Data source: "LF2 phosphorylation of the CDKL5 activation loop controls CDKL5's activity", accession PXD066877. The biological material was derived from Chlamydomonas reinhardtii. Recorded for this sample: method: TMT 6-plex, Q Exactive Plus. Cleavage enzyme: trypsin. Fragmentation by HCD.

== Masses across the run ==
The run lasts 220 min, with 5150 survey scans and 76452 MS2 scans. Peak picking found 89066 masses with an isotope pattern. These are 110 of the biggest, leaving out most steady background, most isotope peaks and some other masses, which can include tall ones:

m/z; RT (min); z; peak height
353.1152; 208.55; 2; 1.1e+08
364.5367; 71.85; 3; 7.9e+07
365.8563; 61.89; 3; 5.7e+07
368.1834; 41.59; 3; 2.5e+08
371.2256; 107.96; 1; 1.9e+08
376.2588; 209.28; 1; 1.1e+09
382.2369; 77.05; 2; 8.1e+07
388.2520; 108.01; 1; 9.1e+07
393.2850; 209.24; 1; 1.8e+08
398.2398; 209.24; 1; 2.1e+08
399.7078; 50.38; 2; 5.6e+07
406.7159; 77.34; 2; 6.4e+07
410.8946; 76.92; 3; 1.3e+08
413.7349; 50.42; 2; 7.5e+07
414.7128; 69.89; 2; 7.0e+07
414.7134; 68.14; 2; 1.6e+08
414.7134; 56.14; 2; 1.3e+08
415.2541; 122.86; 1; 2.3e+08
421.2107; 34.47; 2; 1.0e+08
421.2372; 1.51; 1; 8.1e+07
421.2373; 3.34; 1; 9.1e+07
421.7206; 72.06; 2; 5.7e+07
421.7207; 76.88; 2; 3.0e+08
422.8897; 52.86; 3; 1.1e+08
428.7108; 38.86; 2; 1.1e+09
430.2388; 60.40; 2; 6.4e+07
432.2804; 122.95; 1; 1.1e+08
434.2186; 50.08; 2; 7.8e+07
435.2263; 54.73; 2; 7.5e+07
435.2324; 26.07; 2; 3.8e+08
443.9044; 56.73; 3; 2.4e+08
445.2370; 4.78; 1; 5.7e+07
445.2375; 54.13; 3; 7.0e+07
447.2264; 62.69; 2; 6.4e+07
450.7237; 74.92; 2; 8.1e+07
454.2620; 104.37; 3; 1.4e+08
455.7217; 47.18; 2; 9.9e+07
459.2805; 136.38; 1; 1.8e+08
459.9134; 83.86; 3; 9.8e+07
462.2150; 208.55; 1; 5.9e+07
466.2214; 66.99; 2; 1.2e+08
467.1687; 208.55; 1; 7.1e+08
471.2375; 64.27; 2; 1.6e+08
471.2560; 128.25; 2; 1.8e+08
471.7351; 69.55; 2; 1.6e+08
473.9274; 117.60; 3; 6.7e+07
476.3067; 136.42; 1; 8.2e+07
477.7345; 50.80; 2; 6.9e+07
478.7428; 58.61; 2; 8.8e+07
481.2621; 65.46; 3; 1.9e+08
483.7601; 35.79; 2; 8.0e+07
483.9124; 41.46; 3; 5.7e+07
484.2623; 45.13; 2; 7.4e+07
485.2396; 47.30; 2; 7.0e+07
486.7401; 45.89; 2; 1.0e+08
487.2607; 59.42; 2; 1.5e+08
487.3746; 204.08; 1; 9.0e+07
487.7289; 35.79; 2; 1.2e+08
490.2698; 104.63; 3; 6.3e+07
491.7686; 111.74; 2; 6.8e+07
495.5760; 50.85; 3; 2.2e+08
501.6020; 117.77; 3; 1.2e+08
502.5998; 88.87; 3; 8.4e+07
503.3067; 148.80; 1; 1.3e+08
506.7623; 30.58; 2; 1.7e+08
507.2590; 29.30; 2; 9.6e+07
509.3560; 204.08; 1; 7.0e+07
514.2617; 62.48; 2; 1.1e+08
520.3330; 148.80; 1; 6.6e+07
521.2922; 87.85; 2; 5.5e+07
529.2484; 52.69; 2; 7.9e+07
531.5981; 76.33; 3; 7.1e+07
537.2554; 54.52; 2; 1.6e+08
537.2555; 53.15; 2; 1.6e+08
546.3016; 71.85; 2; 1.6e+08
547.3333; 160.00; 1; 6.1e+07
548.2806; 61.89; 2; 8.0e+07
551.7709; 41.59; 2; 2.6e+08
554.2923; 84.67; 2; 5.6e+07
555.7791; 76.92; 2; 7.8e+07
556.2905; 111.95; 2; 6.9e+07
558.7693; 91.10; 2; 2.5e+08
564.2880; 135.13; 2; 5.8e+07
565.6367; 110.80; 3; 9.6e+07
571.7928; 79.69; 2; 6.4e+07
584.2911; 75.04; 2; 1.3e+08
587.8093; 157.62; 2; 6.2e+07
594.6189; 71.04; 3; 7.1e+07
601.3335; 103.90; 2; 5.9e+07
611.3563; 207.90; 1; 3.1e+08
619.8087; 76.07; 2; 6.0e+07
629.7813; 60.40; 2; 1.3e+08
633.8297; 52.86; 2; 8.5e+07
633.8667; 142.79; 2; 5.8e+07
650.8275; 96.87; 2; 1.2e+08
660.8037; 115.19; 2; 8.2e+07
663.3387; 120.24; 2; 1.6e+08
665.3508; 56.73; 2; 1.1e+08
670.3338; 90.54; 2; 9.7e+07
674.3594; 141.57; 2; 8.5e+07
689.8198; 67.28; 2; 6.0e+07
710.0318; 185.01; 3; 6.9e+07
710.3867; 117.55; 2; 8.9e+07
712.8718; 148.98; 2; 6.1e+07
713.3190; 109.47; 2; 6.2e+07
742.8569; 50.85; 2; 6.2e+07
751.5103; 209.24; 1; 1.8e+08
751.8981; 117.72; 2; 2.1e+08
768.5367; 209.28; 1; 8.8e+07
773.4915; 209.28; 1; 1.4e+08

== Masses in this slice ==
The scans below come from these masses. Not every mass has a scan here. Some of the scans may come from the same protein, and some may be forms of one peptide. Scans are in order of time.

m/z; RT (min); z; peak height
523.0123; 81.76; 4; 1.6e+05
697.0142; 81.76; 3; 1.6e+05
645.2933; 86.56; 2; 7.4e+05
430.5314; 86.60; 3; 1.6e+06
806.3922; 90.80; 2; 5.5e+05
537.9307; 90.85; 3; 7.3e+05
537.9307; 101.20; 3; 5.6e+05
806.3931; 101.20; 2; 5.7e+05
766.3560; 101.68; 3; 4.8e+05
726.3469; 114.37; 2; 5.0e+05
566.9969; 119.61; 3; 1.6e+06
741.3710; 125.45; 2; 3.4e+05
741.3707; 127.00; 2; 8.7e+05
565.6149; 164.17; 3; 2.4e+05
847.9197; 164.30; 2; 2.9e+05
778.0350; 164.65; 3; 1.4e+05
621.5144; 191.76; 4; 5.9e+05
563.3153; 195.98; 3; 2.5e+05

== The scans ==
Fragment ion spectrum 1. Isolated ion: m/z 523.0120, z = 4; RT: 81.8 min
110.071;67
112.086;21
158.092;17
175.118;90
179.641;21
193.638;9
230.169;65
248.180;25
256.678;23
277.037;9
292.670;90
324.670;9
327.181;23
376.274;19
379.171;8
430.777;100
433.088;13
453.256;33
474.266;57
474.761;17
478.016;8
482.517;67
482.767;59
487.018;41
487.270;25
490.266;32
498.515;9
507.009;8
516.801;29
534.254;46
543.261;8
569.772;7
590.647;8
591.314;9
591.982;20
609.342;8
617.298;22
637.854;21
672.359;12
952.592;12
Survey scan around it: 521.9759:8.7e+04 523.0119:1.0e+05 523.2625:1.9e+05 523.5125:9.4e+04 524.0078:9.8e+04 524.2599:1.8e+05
Proposed sequence: (tmt)-RM(ox)DS(ph)GGGAGDASAVK(tmt)R
Reliability: strong
Other contenders: -
Protein: Cyclic nucleotide-binding domain-containing protein (CHLRE_16g674550v5, A0A2K3CVH6)
What each peak is: [(112.086, "immonium R-NH3"), (158.092, "y(1)-NH3"), (175.118, "y(1)"), (193.638, "b(1)²⁺"), (230.169, "whole tag"), (324.670, "b(3)²⁺"), (430.777, "y(6)²⁺"), (498.515, "prec-H3PO4⁴⁺"), (507.009, "prec-CH4SO⁴⁺"), (516.801, "y(8)²⁺"), (609.342, "y(11)²⁺"), (637.854, "y(12)²⁺"), (672.359, "y(13)-H3PO4²⁺")]

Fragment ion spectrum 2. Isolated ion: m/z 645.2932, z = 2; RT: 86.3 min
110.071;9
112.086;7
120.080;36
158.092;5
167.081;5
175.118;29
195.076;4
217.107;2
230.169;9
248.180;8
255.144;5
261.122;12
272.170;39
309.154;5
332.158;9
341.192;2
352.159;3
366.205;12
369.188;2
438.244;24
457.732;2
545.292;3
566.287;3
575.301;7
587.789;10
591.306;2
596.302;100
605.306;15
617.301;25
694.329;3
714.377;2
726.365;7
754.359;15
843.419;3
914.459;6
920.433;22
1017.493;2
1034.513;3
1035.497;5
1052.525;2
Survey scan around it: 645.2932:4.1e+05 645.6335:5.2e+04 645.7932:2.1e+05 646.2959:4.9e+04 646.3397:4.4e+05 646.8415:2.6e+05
Proposed sequence: (ac)-AFAERHPS(ph)PR
Reliability: very strong
Other contenders: -
Protein: Cyclic nucleotide-binding domain-containing protein (CHLRE_16g674550v5, A0A2K3CVH6)
What each peak is: [(110.071, "immonium H"), (112.086, "immonium R-NH3"), (120.080, "immonium F"), (158.092, "y(1)-NH3"), (175.118, "y(1)"), (255.144, "y(2)-NH3"), (261.122, "b(2)"), (272.170, "y(2)"), (309.154, "b(5)²⁺"), (332.158, "b(3)"), (341.192, "y(3)-H3PO4"), (366.205, "y(6)-H3PO4²⁺"), (438.244, "y(4)-H3PO4"), (575.301, "y(5)-H3PO4"), (596.302, "prec-H3PO4²⁺"), (617.301, "b(5)"), (726.365, "a(6)"), (754.359, "b(6)"), (920.433, "b(8)-H3PO4"), (1017.493, "b(9)-H3PO4")]

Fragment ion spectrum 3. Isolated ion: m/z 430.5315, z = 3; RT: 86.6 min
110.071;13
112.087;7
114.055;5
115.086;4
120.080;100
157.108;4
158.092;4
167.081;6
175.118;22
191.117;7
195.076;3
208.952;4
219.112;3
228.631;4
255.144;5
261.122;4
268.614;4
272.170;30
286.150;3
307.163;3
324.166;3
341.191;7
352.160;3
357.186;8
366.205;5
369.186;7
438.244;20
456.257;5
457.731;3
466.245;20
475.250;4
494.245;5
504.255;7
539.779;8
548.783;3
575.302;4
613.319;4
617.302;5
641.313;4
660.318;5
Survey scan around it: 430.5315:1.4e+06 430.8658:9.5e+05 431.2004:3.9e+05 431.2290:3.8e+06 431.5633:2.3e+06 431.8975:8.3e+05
Same neutral mass as scan 2, in a different charge state and at about the same time. The peaks in common include that scan's b(2), b(5), y(1) and y(2).
Proposed sequence: (ac)-AFAERHPS(ph)PR
Reliability: very strong
Other contenders: -
Protein: Cyclic nucleotide-binding domain-containing protein (CHLRE_16g674550v5, A0A2K3CVH6)
What each peak is: [(110.071, "immonium H"), (112.087, "immonium R-NH3"), (114.055, "b(1)"), (120.080, "immonium F"), (157.108, "y(1)-H2O"), (158.092, "y(1)-NH3"), (175.118, "y(1)"), (191.117, "int(FA-CO)"), (219.112, "int(FA)"), (255.144, "y(2)-NH3"), (261.122, "b(2)"), (268.614, "y(4)²⁺"), (272.170, "y(2)"), (286.150, "int(ER)"), (341.191, "y(3)-H3PO4"), (357.186, "int(AER)"), (366.205, "y(6)-H3PO4²⁺"), (438.244, "y(4)-H3PO4"), (466.245, "y(8)-H3PO4²⁺"), (494.245, "int(AERH)"), (504.255, "int(FAER)"), (539.779, "y(9)-H3PO4²⁺"), (575.302, "y(5)-H3PO4"), (617.302, "b(5)")]

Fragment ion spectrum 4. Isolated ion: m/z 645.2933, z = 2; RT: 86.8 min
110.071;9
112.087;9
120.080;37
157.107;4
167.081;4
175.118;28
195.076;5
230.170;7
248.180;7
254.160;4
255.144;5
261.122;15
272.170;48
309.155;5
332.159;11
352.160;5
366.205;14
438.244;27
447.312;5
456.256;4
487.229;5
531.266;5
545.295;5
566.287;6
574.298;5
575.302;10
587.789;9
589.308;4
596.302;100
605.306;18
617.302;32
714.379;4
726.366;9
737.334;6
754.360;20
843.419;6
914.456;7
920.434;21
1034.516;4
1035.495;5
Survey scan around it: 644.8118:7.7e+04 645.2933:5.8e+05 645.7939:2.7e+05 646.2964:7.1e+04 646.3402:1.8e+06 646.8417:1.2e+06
The same precursor as scan 2. Recurring here: scan 2's b(2), b(3), b(5), b(5)²⁺, b(6), y(1) and y(2).
Proposed sequence: (ac)-AFAERHPS(ph)PR
Reliability: very strong
Other contenders: -
Protein: Cyclic nucleotide-binding domain-containing protein (CHLRE_16g674550v5, A0A2K3CVH6)
What each peak is: [(110.071, "immonium H"), (112.087, "immonium R-NH3"), (120.080, "immonium F"), (157.107, "y(1)-H2O"), (175.118, "y(1)"), (254.160, "y(2)-H2O"), (255.144, "y(2)-NH3"), (261.122, "b(2)"), (272.170, "y(2)"), (309.155, "b(5)²⁺"), (332.159, "b(3)"), (366.205, "y(6)-H3PO4²⁺"), (438.244, "y(4)-H3PO4"), (575.302, "y(5)-H3PO4"), (589.308, "a(5)"), (596.302, "prec-H3PO4²⁺"), (617.302, "b(5)"), (726.366, "a(6)"), (737.334, "b(6)-NH3"), (754.360, "b(6)"), (920.434, "b(8)-H3PO4")]

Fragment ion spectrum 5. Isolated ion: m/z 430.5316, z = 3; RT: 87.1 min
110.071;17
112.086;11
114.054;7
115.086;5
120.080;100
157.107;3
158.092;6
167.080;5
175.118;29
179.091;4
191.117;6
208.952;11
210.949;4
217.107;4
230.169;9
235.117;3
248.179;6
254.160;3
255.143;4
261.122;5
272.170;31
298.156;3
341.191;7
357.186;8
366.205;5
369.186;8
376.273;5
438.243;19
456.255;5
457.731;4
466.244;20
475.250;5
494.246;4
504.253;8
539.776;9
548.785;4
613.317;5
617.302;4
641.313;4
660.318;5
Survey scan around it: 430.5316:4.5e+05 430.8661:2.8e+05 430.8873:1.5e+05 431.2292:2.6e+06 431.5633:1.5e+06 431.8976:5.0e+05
Same precursor as scan 3. Shared peaks include that scan's b(1), b(2), b(5), y(1) and y(2).
Proposed sequence: (ac)-AFAERHPS(ph)PR
Reliability: very strong
Other contenders: -
Protein: Cyclic nucleotide-binding domain-containing protein (CHLRE_16g674550v5, A0A2K3CVH6)
What each peak is: [(110.071, "immonium H"), (112.086, "immonium R-NH3"), (114.054, "b(1)"), (120.080, "immonium F"), (157.107, "y(1)-H2O"), (158.092, "y(1)-NH3"), (175.118, "y(1)"), (235.117, "int(HP)"), (254.160, "y(2)-H2O"), (255.143, "y(2)-NH3"), (261.122, "b(2)"), (272.170, "y(2)"), (341.191, "y(3)-H3PO4"), (357.186, "int(AER)"), (366.205, "y(6)-H3PO4²⁺"), (438.243, "y(4)-H3PO4"), (466.244, "y(8)-H3PO4²⁺"), (494.246, "int(AERH)"), (504.253, "int(FAER)"), (539.776, "y(9)-H3PO4²⁺"), (617.302, "b(5)")]

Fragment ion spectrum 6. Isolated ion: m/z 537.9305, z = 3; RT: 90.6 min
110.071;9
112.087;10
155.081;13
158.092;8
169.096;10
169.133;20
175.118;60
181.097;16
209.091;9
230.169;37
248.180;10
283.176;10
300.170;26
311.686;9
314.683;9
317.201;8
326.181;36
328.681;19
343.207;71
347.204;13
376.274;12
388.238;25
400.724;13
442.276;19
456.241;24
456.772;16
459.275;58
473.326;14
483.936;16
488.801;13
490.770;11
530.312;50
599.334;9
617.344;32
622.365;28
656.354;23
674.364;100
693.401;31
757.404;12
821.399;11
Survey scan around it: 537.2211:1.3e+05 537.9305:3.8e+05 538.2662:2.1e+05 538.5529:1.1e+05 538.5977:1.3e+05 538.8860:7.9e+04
Proposed sequence: (tmt)-SAAASGM(ox)AT(ph)PVPAR
Reliability: very strong
Other contenders: -
Protein: Cyclic nucleotide-binding domain-containing protein (CHLRE_16g674550v5, A0A2K3CVH6)
What each peak is: [(112.087, "immonium R-NH3"), (158.092, "y(1)-NH3"), (169.096, "int(PA)"), (175.118, "y(1)"), (230.169, "whole tag"), (311.686, "y(6)-H3PO4²⁺"), (317.201, "b(1)"), (326.181, "y(3)-NH3"), (343.207, "y(3)"), (347.204, "y(7)-H3PO4²⁺"), (388.238, "b(2)"), (442.276, "y(4)"), (459.275, "b(3)"), (530.312, "b(4)"), (599.334, "b(5)-H2O"), (617.344, "b(5)"), (622.365, "y(6)-H3PO4"), (656.354, "b(6)-H2O"), (674.364, "b(6)"), (693.401, "y(7)-H3PO4"), (757.404, "b(7)-CH4SO"), (821.399, "b(7)")]

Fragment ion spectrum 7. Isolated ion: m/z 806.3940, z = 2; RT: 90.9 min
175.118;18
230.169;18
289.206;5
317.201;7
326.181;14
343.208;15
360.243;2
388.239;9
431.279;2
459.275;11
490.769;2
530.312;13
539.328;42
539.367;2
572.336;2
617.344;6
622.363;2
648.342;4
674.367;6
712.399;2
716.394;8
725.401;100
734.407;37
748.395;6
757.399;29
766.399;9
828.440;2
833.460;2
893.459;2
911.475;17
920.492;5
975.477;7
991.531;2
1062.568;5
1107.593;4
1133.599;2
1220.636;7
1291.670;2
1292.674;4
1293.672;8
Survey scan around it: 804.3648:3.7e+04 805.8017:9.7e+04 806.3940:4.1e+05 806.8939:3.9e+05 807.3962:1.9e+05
Same neutral mass as scan 6, in a different charge state and at about the same time. Shared peaks include that scan's b(1), b(2), b(3), b(4), b(5), b(6), y(1) and y(3).
Proposed sequence: (tmt)-SAAASGM(ox)AT(ph)PVPAR
Reliability: very strong
Other contenders: -
Protein: Cyclic nucleotide-binding domain-containing protein (CHLRE_16g674550v5, A0A2K3CVH6)
What each peak is: [(175.118, "y(1)"), (230.169, "whole tag"), (289.206, "a(1)"), (317.201, "b(1)"), (326.181, "y(3)-NH3"), (343.208, "y(3)"), (360.243, "a(2)"), (388.239, "b(2)"), (431.279, "a(3)"), (459.275, "b(3)"), (530.312, "b(4)"), (539.328, "y(5)"), (617.344, "b(5)"), (622.363, "y(6)-H3PO4"), (674.367, "b(6)"), (757.399, "prec-H3PO4²⁺"), (828.440, "b(8)-CH4SO"), (975.477, "b(9)-H3PO4")]

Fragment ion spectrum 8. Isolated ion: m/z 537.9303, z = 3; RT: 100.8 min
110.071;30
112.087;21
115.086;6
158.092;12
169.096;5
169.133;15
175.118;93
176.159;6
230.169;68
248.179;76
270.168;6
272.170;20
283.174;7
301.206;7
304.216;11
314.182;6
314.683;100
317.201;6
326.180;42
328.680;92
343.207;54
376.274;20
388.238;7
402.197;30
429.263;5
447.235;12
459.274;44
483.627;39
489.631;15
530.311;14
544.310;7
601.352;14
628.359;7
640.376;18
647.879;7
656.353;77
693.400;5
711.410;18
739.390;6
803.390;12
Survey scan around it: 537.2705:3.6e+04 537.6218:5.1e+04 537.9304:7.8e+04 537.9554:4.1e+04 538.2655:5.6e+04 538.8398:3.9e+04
Same precursor as scan 6, but 10 min later. A modification may sit on another residue here, which would move the fragments between the two sites. Recurring here: scan 6's b(1), b(2), b(3), b(4), y(1) and y(3).
Proposed sequence: (tmt)-SAAAS(ph)GM(ox)ATPVPAR
Reliability: very strong
Other contenders: -
Protein: Cyclic nucleotide-binding domain-containing protein (CHLRE_16g674550v5, A0A2K3CVH6)
What each peak is: [(112.087, "immonium R-NH3"), (158.092, "y(1)-NH3"), (175.118, "y(1)"), (230.169, "whole tag"), (270.168, "y(5)²⁺"), (317.201, "b(1)"), (326.180, "y(3)-NH3"), (343.207, "y(3)"), (388.238, "b(2)"), (459.274, "b(3)"), (530.311, "b(4)"), (640.376, "y(6)"), (656.353, "b(6)-H3PO4"), (693.400, "y(7)-H2O"), (711.410, "y(7)"), (803.390, "b(7)-H3PO4")]

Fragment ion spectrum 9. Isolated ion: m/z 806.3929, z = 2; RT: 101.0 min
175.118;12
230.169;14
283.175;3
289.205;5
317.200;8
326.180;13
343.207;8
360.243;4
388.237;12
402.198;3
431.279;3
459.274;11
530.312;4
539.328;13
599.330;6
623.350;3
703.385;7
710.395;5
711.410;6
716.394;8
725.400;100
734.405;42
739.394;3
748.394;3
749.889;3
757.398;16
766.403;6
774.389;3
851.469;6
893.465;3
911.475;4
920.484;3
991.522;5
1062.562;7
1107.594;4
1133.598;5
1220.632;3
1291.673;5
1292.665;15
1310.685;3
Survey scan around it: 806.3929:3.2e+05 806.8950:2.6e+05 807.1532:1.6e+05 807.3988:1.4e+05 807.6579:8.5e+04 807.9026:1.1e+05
The same neutral mass as scan 6, in a different charge state, but 10 min later. A modification may sit on another residue here, which would move the fragments between the two sites. Shared peaks include scan 6's b(1), b(2), b(3), b(4), y(1) and y(3).
Proposed sequence: (tmt)-SAAAS(ph)GM(ox)ATPVPAR
Reliability: very strong
Other contenders: -
Protein: Cyclic nucleotide-binding domain-containing protein (CHLRE_16g674550v5, A0A2K3CVH6)
What each peak is: [(175.118, "y(1)"), (230.169, "whole tag"), (289.205, "a(1)"), (317.200, "b(1)"), (326.180, "y(3)-NH3"), (343.207, "y(3)"), (360.243, "a(2)"), (388.237, "b(2)"), (431.279, "a(3)"), (459.274, "b(3)"), (530.312, "b(4)"), (539.328, "y(5)"), (599.330, "b(5)-H3PO4"), (623.350, "y(6)-NH3"), (711.410, "y(7)"), (757.398, "prec-H3PO4²⁺"), (774.389, "prec-CH4SO²⁺"), (851.469, "y(9)-CH4SO")]

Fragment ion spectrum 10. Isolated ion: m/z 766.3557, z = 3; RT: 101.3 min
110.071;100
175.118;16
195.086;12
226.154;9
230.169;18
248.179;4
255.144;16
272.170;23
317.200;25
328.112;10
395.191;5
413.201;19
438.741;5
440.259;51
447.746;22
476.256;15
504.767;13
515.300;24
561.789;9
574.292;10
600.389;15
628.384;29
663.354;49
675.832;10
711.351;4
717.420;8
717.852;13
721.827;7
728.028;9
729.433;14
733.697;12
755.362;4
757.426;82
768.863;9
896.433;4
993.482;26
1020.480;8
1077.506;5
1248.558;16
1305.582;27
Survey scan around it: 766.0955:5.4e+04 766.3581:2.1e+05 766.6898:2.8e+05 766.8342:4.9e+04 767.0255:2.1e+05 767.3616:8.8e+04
Proposed sequence: (tmt)-SPTLEHGGGGGGGGGEPGS(ph)PAPR
Reliability: very strong
Other contenders: -
Protein: Cyclic nucleotide-binding domain-containing protein (CHLRE_16g674550v5, A0A2K3CVH6)
What each peak is: [(110.071, "immonium H"), (175.118, "y(1)"), (195.086, "int(HG)"), (230.169, "whole tag"), (255.144, "y(2)-NH3"), (272.170, "y(2)"), (317.200, "b(1)"), (438.741, "b(6)-H2O²⁺"), (440.259, "y(4)"), (447.746, "b(6)²⁺"), (476.256, "b(7)²⁺"), (504.767, "b(8)²⁺"), (515.300, "b(3)"), (561.789, "b(10)²⁺"), (600.389, "a(4)"), (628.384, "b(4)"), (663.354, "y(7)-H3PO4"), (675.832, "b(14)²⁺"), (721.827, "y(18)-H3PO4²⁺"), (729.433, "a(5)"), (733.697, "prec-H3PO4³⁺"), (757.426, "b(5)"), (768.863, "b(16)²⁺"), (1020.480, "y(12)-H3PO4"), (1077.506, "y(13)-H3PO4"), (1248.558, "y(16)-H3PO4"), (1305.582, "y(17)-H3PO4")]

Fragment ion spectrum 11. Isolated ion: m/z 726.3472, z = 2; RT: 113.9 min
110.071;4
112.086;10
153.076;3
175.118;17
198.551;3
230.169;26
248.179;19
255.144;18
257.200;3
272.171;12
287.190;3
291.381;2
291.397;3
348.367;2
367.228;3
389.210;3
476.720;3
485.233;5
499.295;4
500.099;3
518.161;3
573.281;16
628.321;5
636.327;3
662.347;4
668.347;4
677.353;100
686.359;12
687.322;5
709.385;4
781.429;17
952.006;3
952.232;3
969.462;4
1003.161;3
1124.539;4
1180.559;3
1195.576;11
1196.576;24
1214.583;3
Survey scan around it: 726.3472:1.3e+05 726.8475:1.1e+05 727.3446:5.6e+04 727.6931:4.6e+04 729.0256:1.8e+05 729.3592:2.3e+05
Proposed sequence: (tmt)-GGGGDNVS(ph)GGLPR
Reliability: very strong
Other contenders: -
Protein: Uncharacterized protein (CHLRE_17g702250v5, A0A2K3CP03)
What each peak is: [(112.086, "immonium R-NH3"), (175.118, "y(1)"), (230.169, "whole tag"), (255.144, "y(2)-NH3"), (272.171, "y(2)"), (287.190, "b(1)"), (499.295, "y(5)"), (573.281, "b(5)"), (677.353, "prec-H3PO4²⁺"), (687.322, "b(6)"), (781.429, "y(8)-H3PO4"), (969.462, "b(10)-H3PO4")]

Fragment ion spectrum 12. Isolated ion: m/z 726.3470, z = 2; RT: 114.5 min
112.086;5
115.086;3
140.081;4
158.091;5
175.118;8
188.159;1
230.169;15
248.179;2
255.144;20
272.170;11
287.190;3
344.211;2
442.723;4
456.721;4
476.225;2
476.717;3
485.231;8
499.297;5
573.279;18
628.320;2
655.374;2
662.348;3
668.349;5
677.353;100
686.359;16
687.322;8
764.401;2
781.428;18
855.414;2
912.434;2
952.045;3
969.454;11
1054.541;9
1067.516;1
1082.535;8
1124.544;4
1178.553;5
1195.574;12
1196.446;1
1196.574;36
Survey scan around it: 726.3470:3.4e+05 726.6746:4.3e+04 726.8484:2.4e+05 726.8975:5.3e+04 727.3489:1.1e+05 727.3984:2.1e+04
The same precursor as scan 11. The peaks in common include scan 11's b(1), b(5), b(6), y(1), y(2) and y(5).
Proposed sequence: (tmt)-GGGGDNVS(ph)GGLPR
Reliability: very strong
Other contenders: -
Protein: Uncharacterized protein (CHLRE_17g702250v5, A0A2K3CP03)
What each peak is: [(112.086, "immonium R-NH3"), (158.091, "y(1)-NH3"), (175.118, "y(1)"), (230.169, "whole tag"), (255.144, "y(2)-NH3"), (272.170, "y(2)"), (287.190, "b(1)"), (344.211, "b(2)"), (499.297, "y(5)"), (573.279, "b(5)"), (677.353, "prec-H3PO4²⁺"), (687.322, "b(6)"), (781.428, "y(8)-H3PO4"), (855.414, "b(8)-H3PO4"), (912.434, "b(9)-H3PO4"), (969.454, "b(10)-H3PO4"), (1067.516, "y(12)-H3PO4"), (1082.535, "b(11)-H3PO4")]

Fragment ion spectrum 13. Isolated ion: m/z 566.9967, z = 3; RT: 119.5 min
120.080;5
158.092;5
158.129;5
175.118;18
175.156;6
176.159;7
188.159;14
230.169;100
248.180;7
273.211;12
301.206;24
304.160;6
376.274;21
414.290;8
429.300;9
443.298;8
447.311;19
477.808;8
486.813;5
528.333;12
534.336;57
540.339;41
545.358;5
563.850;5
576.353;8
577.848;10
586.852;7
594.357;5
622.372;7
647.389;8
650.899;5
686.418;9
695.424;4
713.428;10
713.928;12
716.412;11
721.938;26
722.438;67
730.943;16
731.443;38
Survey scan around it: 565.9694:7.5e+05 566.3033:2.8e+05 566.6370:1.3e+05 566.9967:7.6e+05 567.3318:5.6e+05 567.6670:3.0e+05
Proposed sequence: (tmt)-ALNK(tmt)S(ph)AEAK(tmt)
Reliability: very strong
Other contenders: -
Protein: Hyaluronan/mRNA-binding protein domain-containing protein (CHLRE_09g393358v5, A8J087)
What each peak is: [(230.169, "whole tag"), (273.211, "a(1)"), (301.206, "b(1)"), (376.274, "y(1)"), (414.290, "b(2)"), (429.300, "y(2)-H2O"), (443.298, "b(4)²⁺"), (447.311, "y(2)"), (477.808, "b(5)-H3PO4²⁺"), (528.333, "b(3)"), (534.336, "prec-H3PO4³⁺"), (576.353, "y(3)"), (577.848, "b(7)-H3PO4²⁺"), (594.357, "y(7)-H3PO4²⁺"), (647.389, "y(4)"), (650.899, "y(8)-H3PO4²⁺"), (716.412, "y(5)-H3PO4")]

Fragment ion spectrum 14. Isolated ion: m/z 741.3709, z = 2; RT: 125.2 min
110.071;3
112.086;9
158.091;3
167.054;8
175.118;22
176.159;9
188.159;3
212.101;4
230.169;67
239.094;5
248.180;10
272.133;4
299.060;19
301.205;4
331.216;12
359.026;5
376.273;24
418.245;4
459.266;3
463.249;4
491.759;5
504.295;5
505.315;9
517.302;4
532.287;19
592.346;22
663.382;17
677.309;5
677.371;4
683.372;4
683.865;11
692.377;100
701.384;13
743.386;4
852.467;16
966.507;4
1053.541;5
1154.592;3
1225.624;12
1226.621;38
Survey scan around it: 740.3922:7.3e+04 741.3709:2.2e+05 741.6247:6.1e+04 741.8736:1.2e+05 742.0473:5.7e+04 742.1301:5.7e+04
Proposed sequence: (tmt)-TSNPNLS(ph)GINR
Reliability: very strong
Other contenders: -
Protein: Uncharacterized protein (CHLRE_17g702250v5, A0A2K3CP03)
What each peak is: [(112.086, "immonium R-NH3"), (158.091, "y(1)-NH3"), (175.118, "y(1)"), (230.169, "whole tag"), (272.133, "y(2)-NH3"), (331.216, "b(1)"), (418.245, "b(2)"), (459.266, "y(4)"), (504.295, "a(3)"), (532.287, "b(3)"), (692.377, "prec-H3PO4²⁺"), (743.386, "b(5)"), (852.467, "y(8)-H3PO4"), (966.507, "y(9)-H3PO4"), (1053.541, "y(10)-H3PO4")]

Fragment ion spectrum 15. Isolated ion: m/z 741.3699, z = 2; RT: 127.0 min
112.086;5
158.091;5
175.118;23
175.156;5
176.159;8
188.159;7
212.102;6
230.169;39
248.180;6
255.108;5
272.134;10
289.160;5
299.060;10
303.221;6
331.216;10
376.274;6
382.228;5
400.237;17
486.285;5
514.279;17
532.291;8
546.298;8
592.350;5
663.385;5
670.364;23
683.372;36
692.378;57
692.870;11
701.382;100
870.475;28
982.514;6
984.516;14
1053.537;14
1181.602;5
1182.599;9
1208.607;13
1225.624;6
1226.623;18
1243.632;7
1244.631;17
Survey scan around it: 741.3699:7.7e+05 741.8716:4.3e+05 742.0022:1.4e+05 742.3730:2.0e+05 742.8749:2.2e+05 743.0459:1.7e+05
Proposed sequence: (tmt)-TS(ph)NPNLSGINR
Reliability: very strong
Other contenders: -
Protein: Uncharacterized protein (CHLRE_17g702250v5, A0A2K3CP03)
What each peak is: [(112.086, "immonium R-NH3"), (158.091, "y(1)-NH3"), (175.118, "y(1)"), (230.169, "whole tag"), (272.134, "y(2)-NH3"), (289.160, "y(2)"), (303.221, "a(1)"), (331.216, "b(1)"), (400.237, "b(2)-H3PO4"), (514.279, "b(3)-H3PO4"), (546.298, "y(5)"), (692.378, "prec-H3PO4²⁺"), (870.475, "y(8)"), (982.514, "b(8)-H3PO4"), (984.516, "y(9)"), (1053.537, "y(10)-H3PO4")]

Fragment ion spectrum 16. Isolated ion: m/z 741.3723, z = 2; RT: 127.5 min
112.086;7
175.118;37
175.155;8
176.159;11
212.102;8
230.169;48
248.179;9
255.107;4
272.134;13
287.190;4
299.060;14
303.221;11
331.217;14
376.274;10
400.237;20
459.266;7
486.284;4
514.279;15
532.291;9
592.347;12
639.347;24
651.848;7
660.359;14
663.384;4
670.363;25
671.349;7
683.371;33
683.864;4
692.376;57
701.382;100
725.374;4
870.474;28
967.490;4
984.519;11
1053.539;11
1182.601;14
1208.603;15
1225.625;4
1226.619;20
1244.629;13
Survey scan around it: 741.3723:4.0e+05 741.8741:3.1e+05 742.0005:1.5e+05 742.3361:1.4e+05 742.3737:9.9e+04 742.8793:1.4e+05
Same precursor as scan 14, but 2 min later. A modification may sit on another residue here, which would move the fragments between the two sites. Shared peaks include scan 14's b(1), y(1) and y(4).
Proposed sequence: (tmt)-TS(ph)NPNLSGINR
Reliability: very strong
Other contenders: -
Protein: Uncharacterized protein (CHLRE_17g702250v5, A0A2K3CP03)
What each peak is: [(112.086, "immonium R-NH3"), (175.118, "y(1)"), (230.169, "whole tag"), (272.134, "y(2)-NH3"), (303.221, "a(1)"), (331.217, "b(1)"), (400.237, "b(2)-H3PO4"), (459.266, "y(4)"), (514.279, "b(3)-H3PO4"), (692.376, "prec-H3PO4²⁺"), (725.374, "b(5)-H3PO4"), (870.474, "y(8)"), (967.490, "y(9)-NH3"), (984.519, "y(9)"), (1053.539, "y(10)-H3PO4")]

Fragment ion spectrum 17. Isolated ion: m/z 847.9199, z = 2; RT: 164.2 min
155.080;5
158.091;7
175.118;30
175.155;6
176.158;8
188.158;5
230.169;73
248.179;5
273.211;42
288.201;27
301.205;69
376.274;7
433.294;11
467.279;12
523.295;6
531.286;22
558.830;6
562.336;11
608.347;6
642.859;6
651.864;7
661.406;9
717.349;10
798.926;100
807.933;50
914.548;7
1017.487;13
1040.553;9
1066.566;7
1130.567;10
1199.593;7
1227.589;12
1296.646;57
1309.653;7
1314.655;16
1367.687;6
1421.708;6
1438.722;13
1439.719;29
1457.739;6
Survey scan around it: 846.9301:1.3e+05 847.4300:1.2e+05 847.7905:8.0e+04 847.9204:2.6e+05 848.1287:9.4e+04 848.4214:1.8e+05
Proposed sequence: (tmt)-APS(ph)LGGSVGEGGEIR
Reliability: very strong
Other contenders: -
Protein: Uncharacterized protein (CHLRE_17g702250v5, A0A2K3CP03)
What each peak is: [(158.091, "y(1)-NH3"), (175.118, "y(1)"), (230.169, "whole tag"), (273.211, "a(1)"), (288.201, "y(2)"), (301.205, "b(1)"), (467.279, "b(3)-H3PO4"), (531.286, "y(5)"), (717.349, "y(7)"), (798.926, "prec-H3PO4²⁺"), (1017.487, "y(11)"), (1066.566, "b(10)-H3PO4"), (1130.567, "y(12)"), (1199.593, "y(13)-H3PO4"), (1296.646, "y(14)-H3PO4"), (1309.653, "b(13)-H3PO4")]

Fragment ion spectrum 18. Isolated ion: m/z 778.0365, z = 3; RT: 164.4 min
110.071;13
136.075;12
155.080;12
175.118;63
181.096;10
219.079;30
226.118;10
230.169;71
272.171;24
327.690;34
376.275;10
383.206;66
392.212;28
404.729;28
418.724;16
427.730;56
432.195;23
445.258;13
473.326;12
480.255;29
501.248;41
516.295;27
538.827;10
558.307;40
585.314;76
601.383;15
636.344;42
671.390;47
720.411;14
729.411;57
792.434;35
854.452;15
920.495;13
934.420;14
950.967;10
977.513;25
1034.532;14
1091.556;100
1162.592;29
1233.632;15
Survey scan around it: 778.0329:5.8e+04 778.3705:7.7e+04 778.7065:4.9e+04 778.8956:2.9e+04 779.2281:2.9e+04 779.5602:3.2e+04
Proposed sequence: (tmt)-NTAS(ph)PTAM(ox)AAGGGGAGVGVASFR
Reliability: very strong
Other contenders: -
Protein: Cyclic nucleotide-binding domain-containing protein (CHLRE_16g674550v5, A0A2K3CVH6)
What each peak is: [(175.118, "y(1)"), (219.079, "int(AM(ox))"), (230.169, "whole tag"), (445.258, "b(2)"), (480.255, "y(4)"), (516.295, "b(3)"), (585.314, "b(4)-H3PO4"), (636.344, "y(6)"), (792.434, "y(8)"), (854.452, "b(7)-H3PO4"), (920.495, "y(10)"), (934.420, "b(7)-H2O"), (977.513, "y(11)"), (1034.532, "y(12)"), (1091.556, "y(13)"), (1162.592, "y(14)"), (1233.632, "y(15)")]

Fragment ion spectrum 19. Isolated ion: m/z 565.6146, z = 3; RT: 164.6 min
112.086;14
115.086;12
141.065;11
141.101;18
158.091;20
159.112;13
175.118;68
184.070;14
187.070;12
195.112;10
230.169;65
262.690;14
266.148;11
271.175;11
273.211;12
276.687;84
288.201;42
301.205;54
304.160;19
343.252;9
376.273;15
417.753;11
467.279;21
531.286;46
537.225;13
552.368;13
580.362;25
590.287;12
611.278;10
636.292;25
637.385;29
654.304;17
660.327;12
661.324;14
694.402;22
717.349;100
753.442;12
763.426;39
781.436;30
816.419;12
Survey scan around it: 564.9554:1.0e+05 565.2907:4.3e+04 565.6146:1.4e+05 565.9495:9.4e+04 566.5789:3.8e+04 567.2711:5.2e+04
Same neutral mass as scan 17, at another charge and at about the same time. Recurring here: scan 17's b(1), y(1), y(2), y(5) and y(7).
Proposed sequence: (tmt)-APS(ph)LGGSVGEGGEIR
Reliability: very strong
Other contenders: -
Protein: Uncharacterized protein (CHLRE_17g702250v5, A0A2K3CP03)
What each peak is: [(112.086, "immonium R-NH3"), (158.091, "y(1)-NH3"), (175.118, "y(1)"), (187.070, "int(GE)"), (230.169, "whole tag"), (266.148, "y(5)²⁺"), (271.175, "y(2)-NH3"), (273.211, "a(1)"), (288.201, "y(2)"), (301.205, "b(1)"), (467.279, "b(3)-H3PO4"), (531.286, "y(5)"), (580.362, "b(4)-H3PO4"), (637.385, "b(5)-H3PO4"), (660.327, "y(6)"), (694.402, "b(6)-H3PO4"), (717.349, "y(7)"), (781.436, "b(7)-H3PO4"), (816.419, "y(8)")]

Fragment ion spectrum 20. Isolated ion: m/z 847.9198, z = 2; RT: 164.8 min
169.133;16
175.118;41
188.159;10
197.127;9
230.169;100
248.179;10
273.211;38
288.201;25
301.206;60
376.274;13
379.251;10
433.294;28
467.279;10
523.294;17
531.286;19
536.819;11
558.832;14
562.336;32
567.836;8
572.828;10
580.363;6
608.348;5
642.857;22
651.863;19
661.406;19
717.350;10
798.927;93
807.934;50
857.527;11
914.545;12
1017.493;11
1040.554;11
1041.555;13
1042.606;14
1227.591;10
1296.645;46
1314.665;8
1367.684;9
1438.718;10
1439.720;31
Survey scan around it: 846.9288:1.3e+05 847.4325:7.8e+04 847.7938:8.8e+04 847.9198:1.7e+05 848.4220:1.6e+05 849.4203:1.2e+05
Same precursor as scan 17. Shared peaks include scan 17's b(1), y(1), y(2), y(5), y(7) and y(11).
Proposed sequence: (tmt)-APS(ph)LGGSVGEGGEIR
Reliability: very strong
Other contenders: -
Protein: Uncharacterized protein (CHLRE_17g702250v5, A0A2K3CP03)
What each peak is: [(175.118, "y(1)"), (230.169, "whole tag"), (273.211, "a(1)"), (288.201, "y(2)"), (301.206, "b(1)"), (467.279, "b(3)-H3PO4"), (531.286, "y(5)"), (580.363, "b(4)-H3PO4"), (717.350, "y(7)"), (798.927, "prec-H3PO4²⁺"), (1017.493, "y(11)"), (1296.645, "y(14)-H3PO4")]

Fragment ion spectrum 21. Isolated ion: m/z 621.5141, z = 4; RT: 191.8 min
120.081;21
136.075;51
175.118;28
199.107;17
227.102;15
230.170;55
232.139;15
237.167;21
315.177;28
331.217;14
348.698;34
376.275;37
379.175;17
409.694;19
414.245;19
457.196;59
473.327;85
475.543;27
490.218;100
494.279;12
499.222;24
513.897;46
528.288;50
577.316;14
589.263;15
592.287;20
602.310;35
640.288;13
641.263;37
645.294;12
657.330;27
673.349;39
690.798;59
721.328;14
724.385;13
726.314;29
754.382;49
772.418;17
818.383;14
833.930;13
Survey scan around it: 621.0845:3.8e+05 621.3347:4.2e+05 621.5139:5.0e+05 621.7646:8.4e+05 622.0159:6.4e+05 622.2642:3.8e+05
Proposed sequence: no reliable match

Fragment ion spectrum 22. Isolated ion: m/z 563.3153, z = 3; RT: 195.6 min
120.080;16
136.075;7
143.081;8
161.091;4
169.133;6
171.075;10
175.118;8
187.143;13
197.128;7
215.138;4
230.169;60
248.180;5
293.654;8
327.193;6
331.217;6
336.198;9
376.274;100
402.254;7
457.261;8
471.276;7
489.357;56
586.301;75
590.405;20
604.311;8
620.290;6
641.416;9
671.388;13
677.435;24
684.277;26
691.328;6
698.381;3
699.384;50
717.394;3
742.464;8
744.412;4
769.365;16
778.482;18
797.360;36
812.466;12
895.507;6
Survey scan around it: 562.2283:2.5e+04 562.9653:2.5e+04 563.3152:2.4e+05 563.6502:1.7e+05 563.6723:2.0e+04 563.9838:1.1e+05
Proposed sequence: (tmt)-TAS(ph)DLLTSTIK(tmt)
Reliability: very strong
Other contenders: -
Protein: Cyclic nucleotide-binding domain-containing protein (CHLRE_16g674550v5, A0A2K3CVH6)
What each peak is: [(187.143, "int(LT-CO)"), (197.128, "int(LT-H2O)"), (215.138, "int(LT)"), (230.169, "whole tag"), (331.217, "b(1)"), (376.274, "y(1)"), (402.254, "b(2)"), (471.276, "b(3)-H3PO4"), (489.357, "y(2)"), (586.301, "b(4)-H3PO4"), (590.405, "y(3)"), (677.435, "y(4)"), (684.277, "b(4)"), (699.384, "b(5)-H3PO4"), (769.365, "a(5)"), (778.482, "y(5)"), (797.360, "b(5)"), (812.466, "b(6)-H3PO4")]

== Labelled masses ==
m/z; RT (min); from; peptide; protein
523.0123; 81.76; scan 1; (tmt)-RM(ox)DS(ph)GGGAGDASAVK(tmt)R; Cyclic nucleotide-binding domain-containing protein (A0A2K3CVH6)
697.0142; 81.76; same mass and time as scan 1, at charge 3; (tmt)-RM(ox)DS(ph)GGGAGDASAVK(tmt)R; Cyclic nucleotide-binding domain-containing protein (A0A2K3CVH6)
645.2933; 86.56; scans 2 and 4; (ac)-AFAERHPS(ph)PR; Cyclic nucleotide-binding domain-containing protein (A0A2K3CVH6)
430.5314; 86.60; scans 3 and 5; (ac)-AFAERHPS(ph)PR; Cyclic nucleotide-binding domain-containing protein (A0A2K3CVH6)
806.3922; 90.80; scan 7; (tmt)-SAAASGM(ox)AT(ph)PVPAR; Cyclic nucleotide-binding domain-containing protein (A0A2K3CVH6)
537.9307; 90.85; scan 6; (tmt)-SAAASGM(ox)AT(ph)PVPAR; Cyclic nucleotide-binding domain-containing protein (A0A2K3CVH6)
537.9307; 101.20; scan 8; (tmt)-SAAAS(ph)GM(ox)ATPVPAR; Cyclic nucleotide-binding domain-containing protein (A0A2K3CVH6)
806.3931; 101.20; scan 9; (tmt)-SAAAS(ph)GM(ox)ATPVPAR; Cyclic nucleotide-binding domain-containing protein (A0A2K3CVH6)
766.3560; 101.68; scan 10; (tmt)-SPTLEHGGGGGGGGGEPGS(ph)PAPR; Cyclic nucleotide-binding domain-containing protein (A0A2K3CVH6)
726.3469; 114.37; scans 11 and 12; (tmt)-GGGGDNVS(ph)GGLPR; Uncharacterized protein (A0A2K3CP03)
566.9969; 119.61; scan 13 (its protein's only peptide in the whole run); (tmt)-ALNK(tmt)S(ph)AEAK(tmt); Hyaluronan/mRNA-binding protein domain-containing protein (A8J087) (rests on one peptide)
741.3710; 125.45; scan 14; (tmt)-TSNPNLS(ph)GINR; Uncharacterized protein (A0A2K3CP03)
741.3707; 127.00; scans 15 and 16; (tmt)-TS(ph)NPNLSGINR; Uncharacterized protein (A0A2K3CP03)
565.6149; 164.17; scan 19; (tmt)-APS(ph)LGGSVGEGGEIR; Uncharacterized protein (A0A2K3CP03)
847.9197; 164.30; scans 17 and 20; (tmt)-APS(ph)LGGSVGEGGEIR; Uncharacterized protein (A0A2K3CP03)
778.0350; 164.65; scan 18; (tmt)-NTAS(ph)PTAM(ox)AAGGGGAGVGVASFR; Cyclic nucleotide-binding domain-containing protein (A0A2K3CVH6)
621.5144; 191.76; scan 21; unknown; -
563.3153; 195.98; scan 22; (tmt)-TAS(ph)DLLTSTIK(tmt); Cyclic nucleotide-binding domain-containing protein (A0A2K3CVH6)

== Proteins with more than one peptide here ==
- Scans 1, 2, 3, 4, 5, 6, 7, 8, 9, 10, 18 and 22: 6 peptides of Cyclic nucleotide-binding domain-containing protein (CHLRE_16g674550v5, A0A2K3CVH6). These scans cover residues 2-11, 18-40, 209-219, 273-295, 831-846 and 1105-1118 of its 1141 residues.
- Scans 11, 12, 14, 15, 16, 17, 19 and 20: 3 peptides of Uncharacterized protein (CHLRE_17g702250v5, A0A2K3CP03). These scans cover residues 813-838 and 843-855 of its 1206 residues.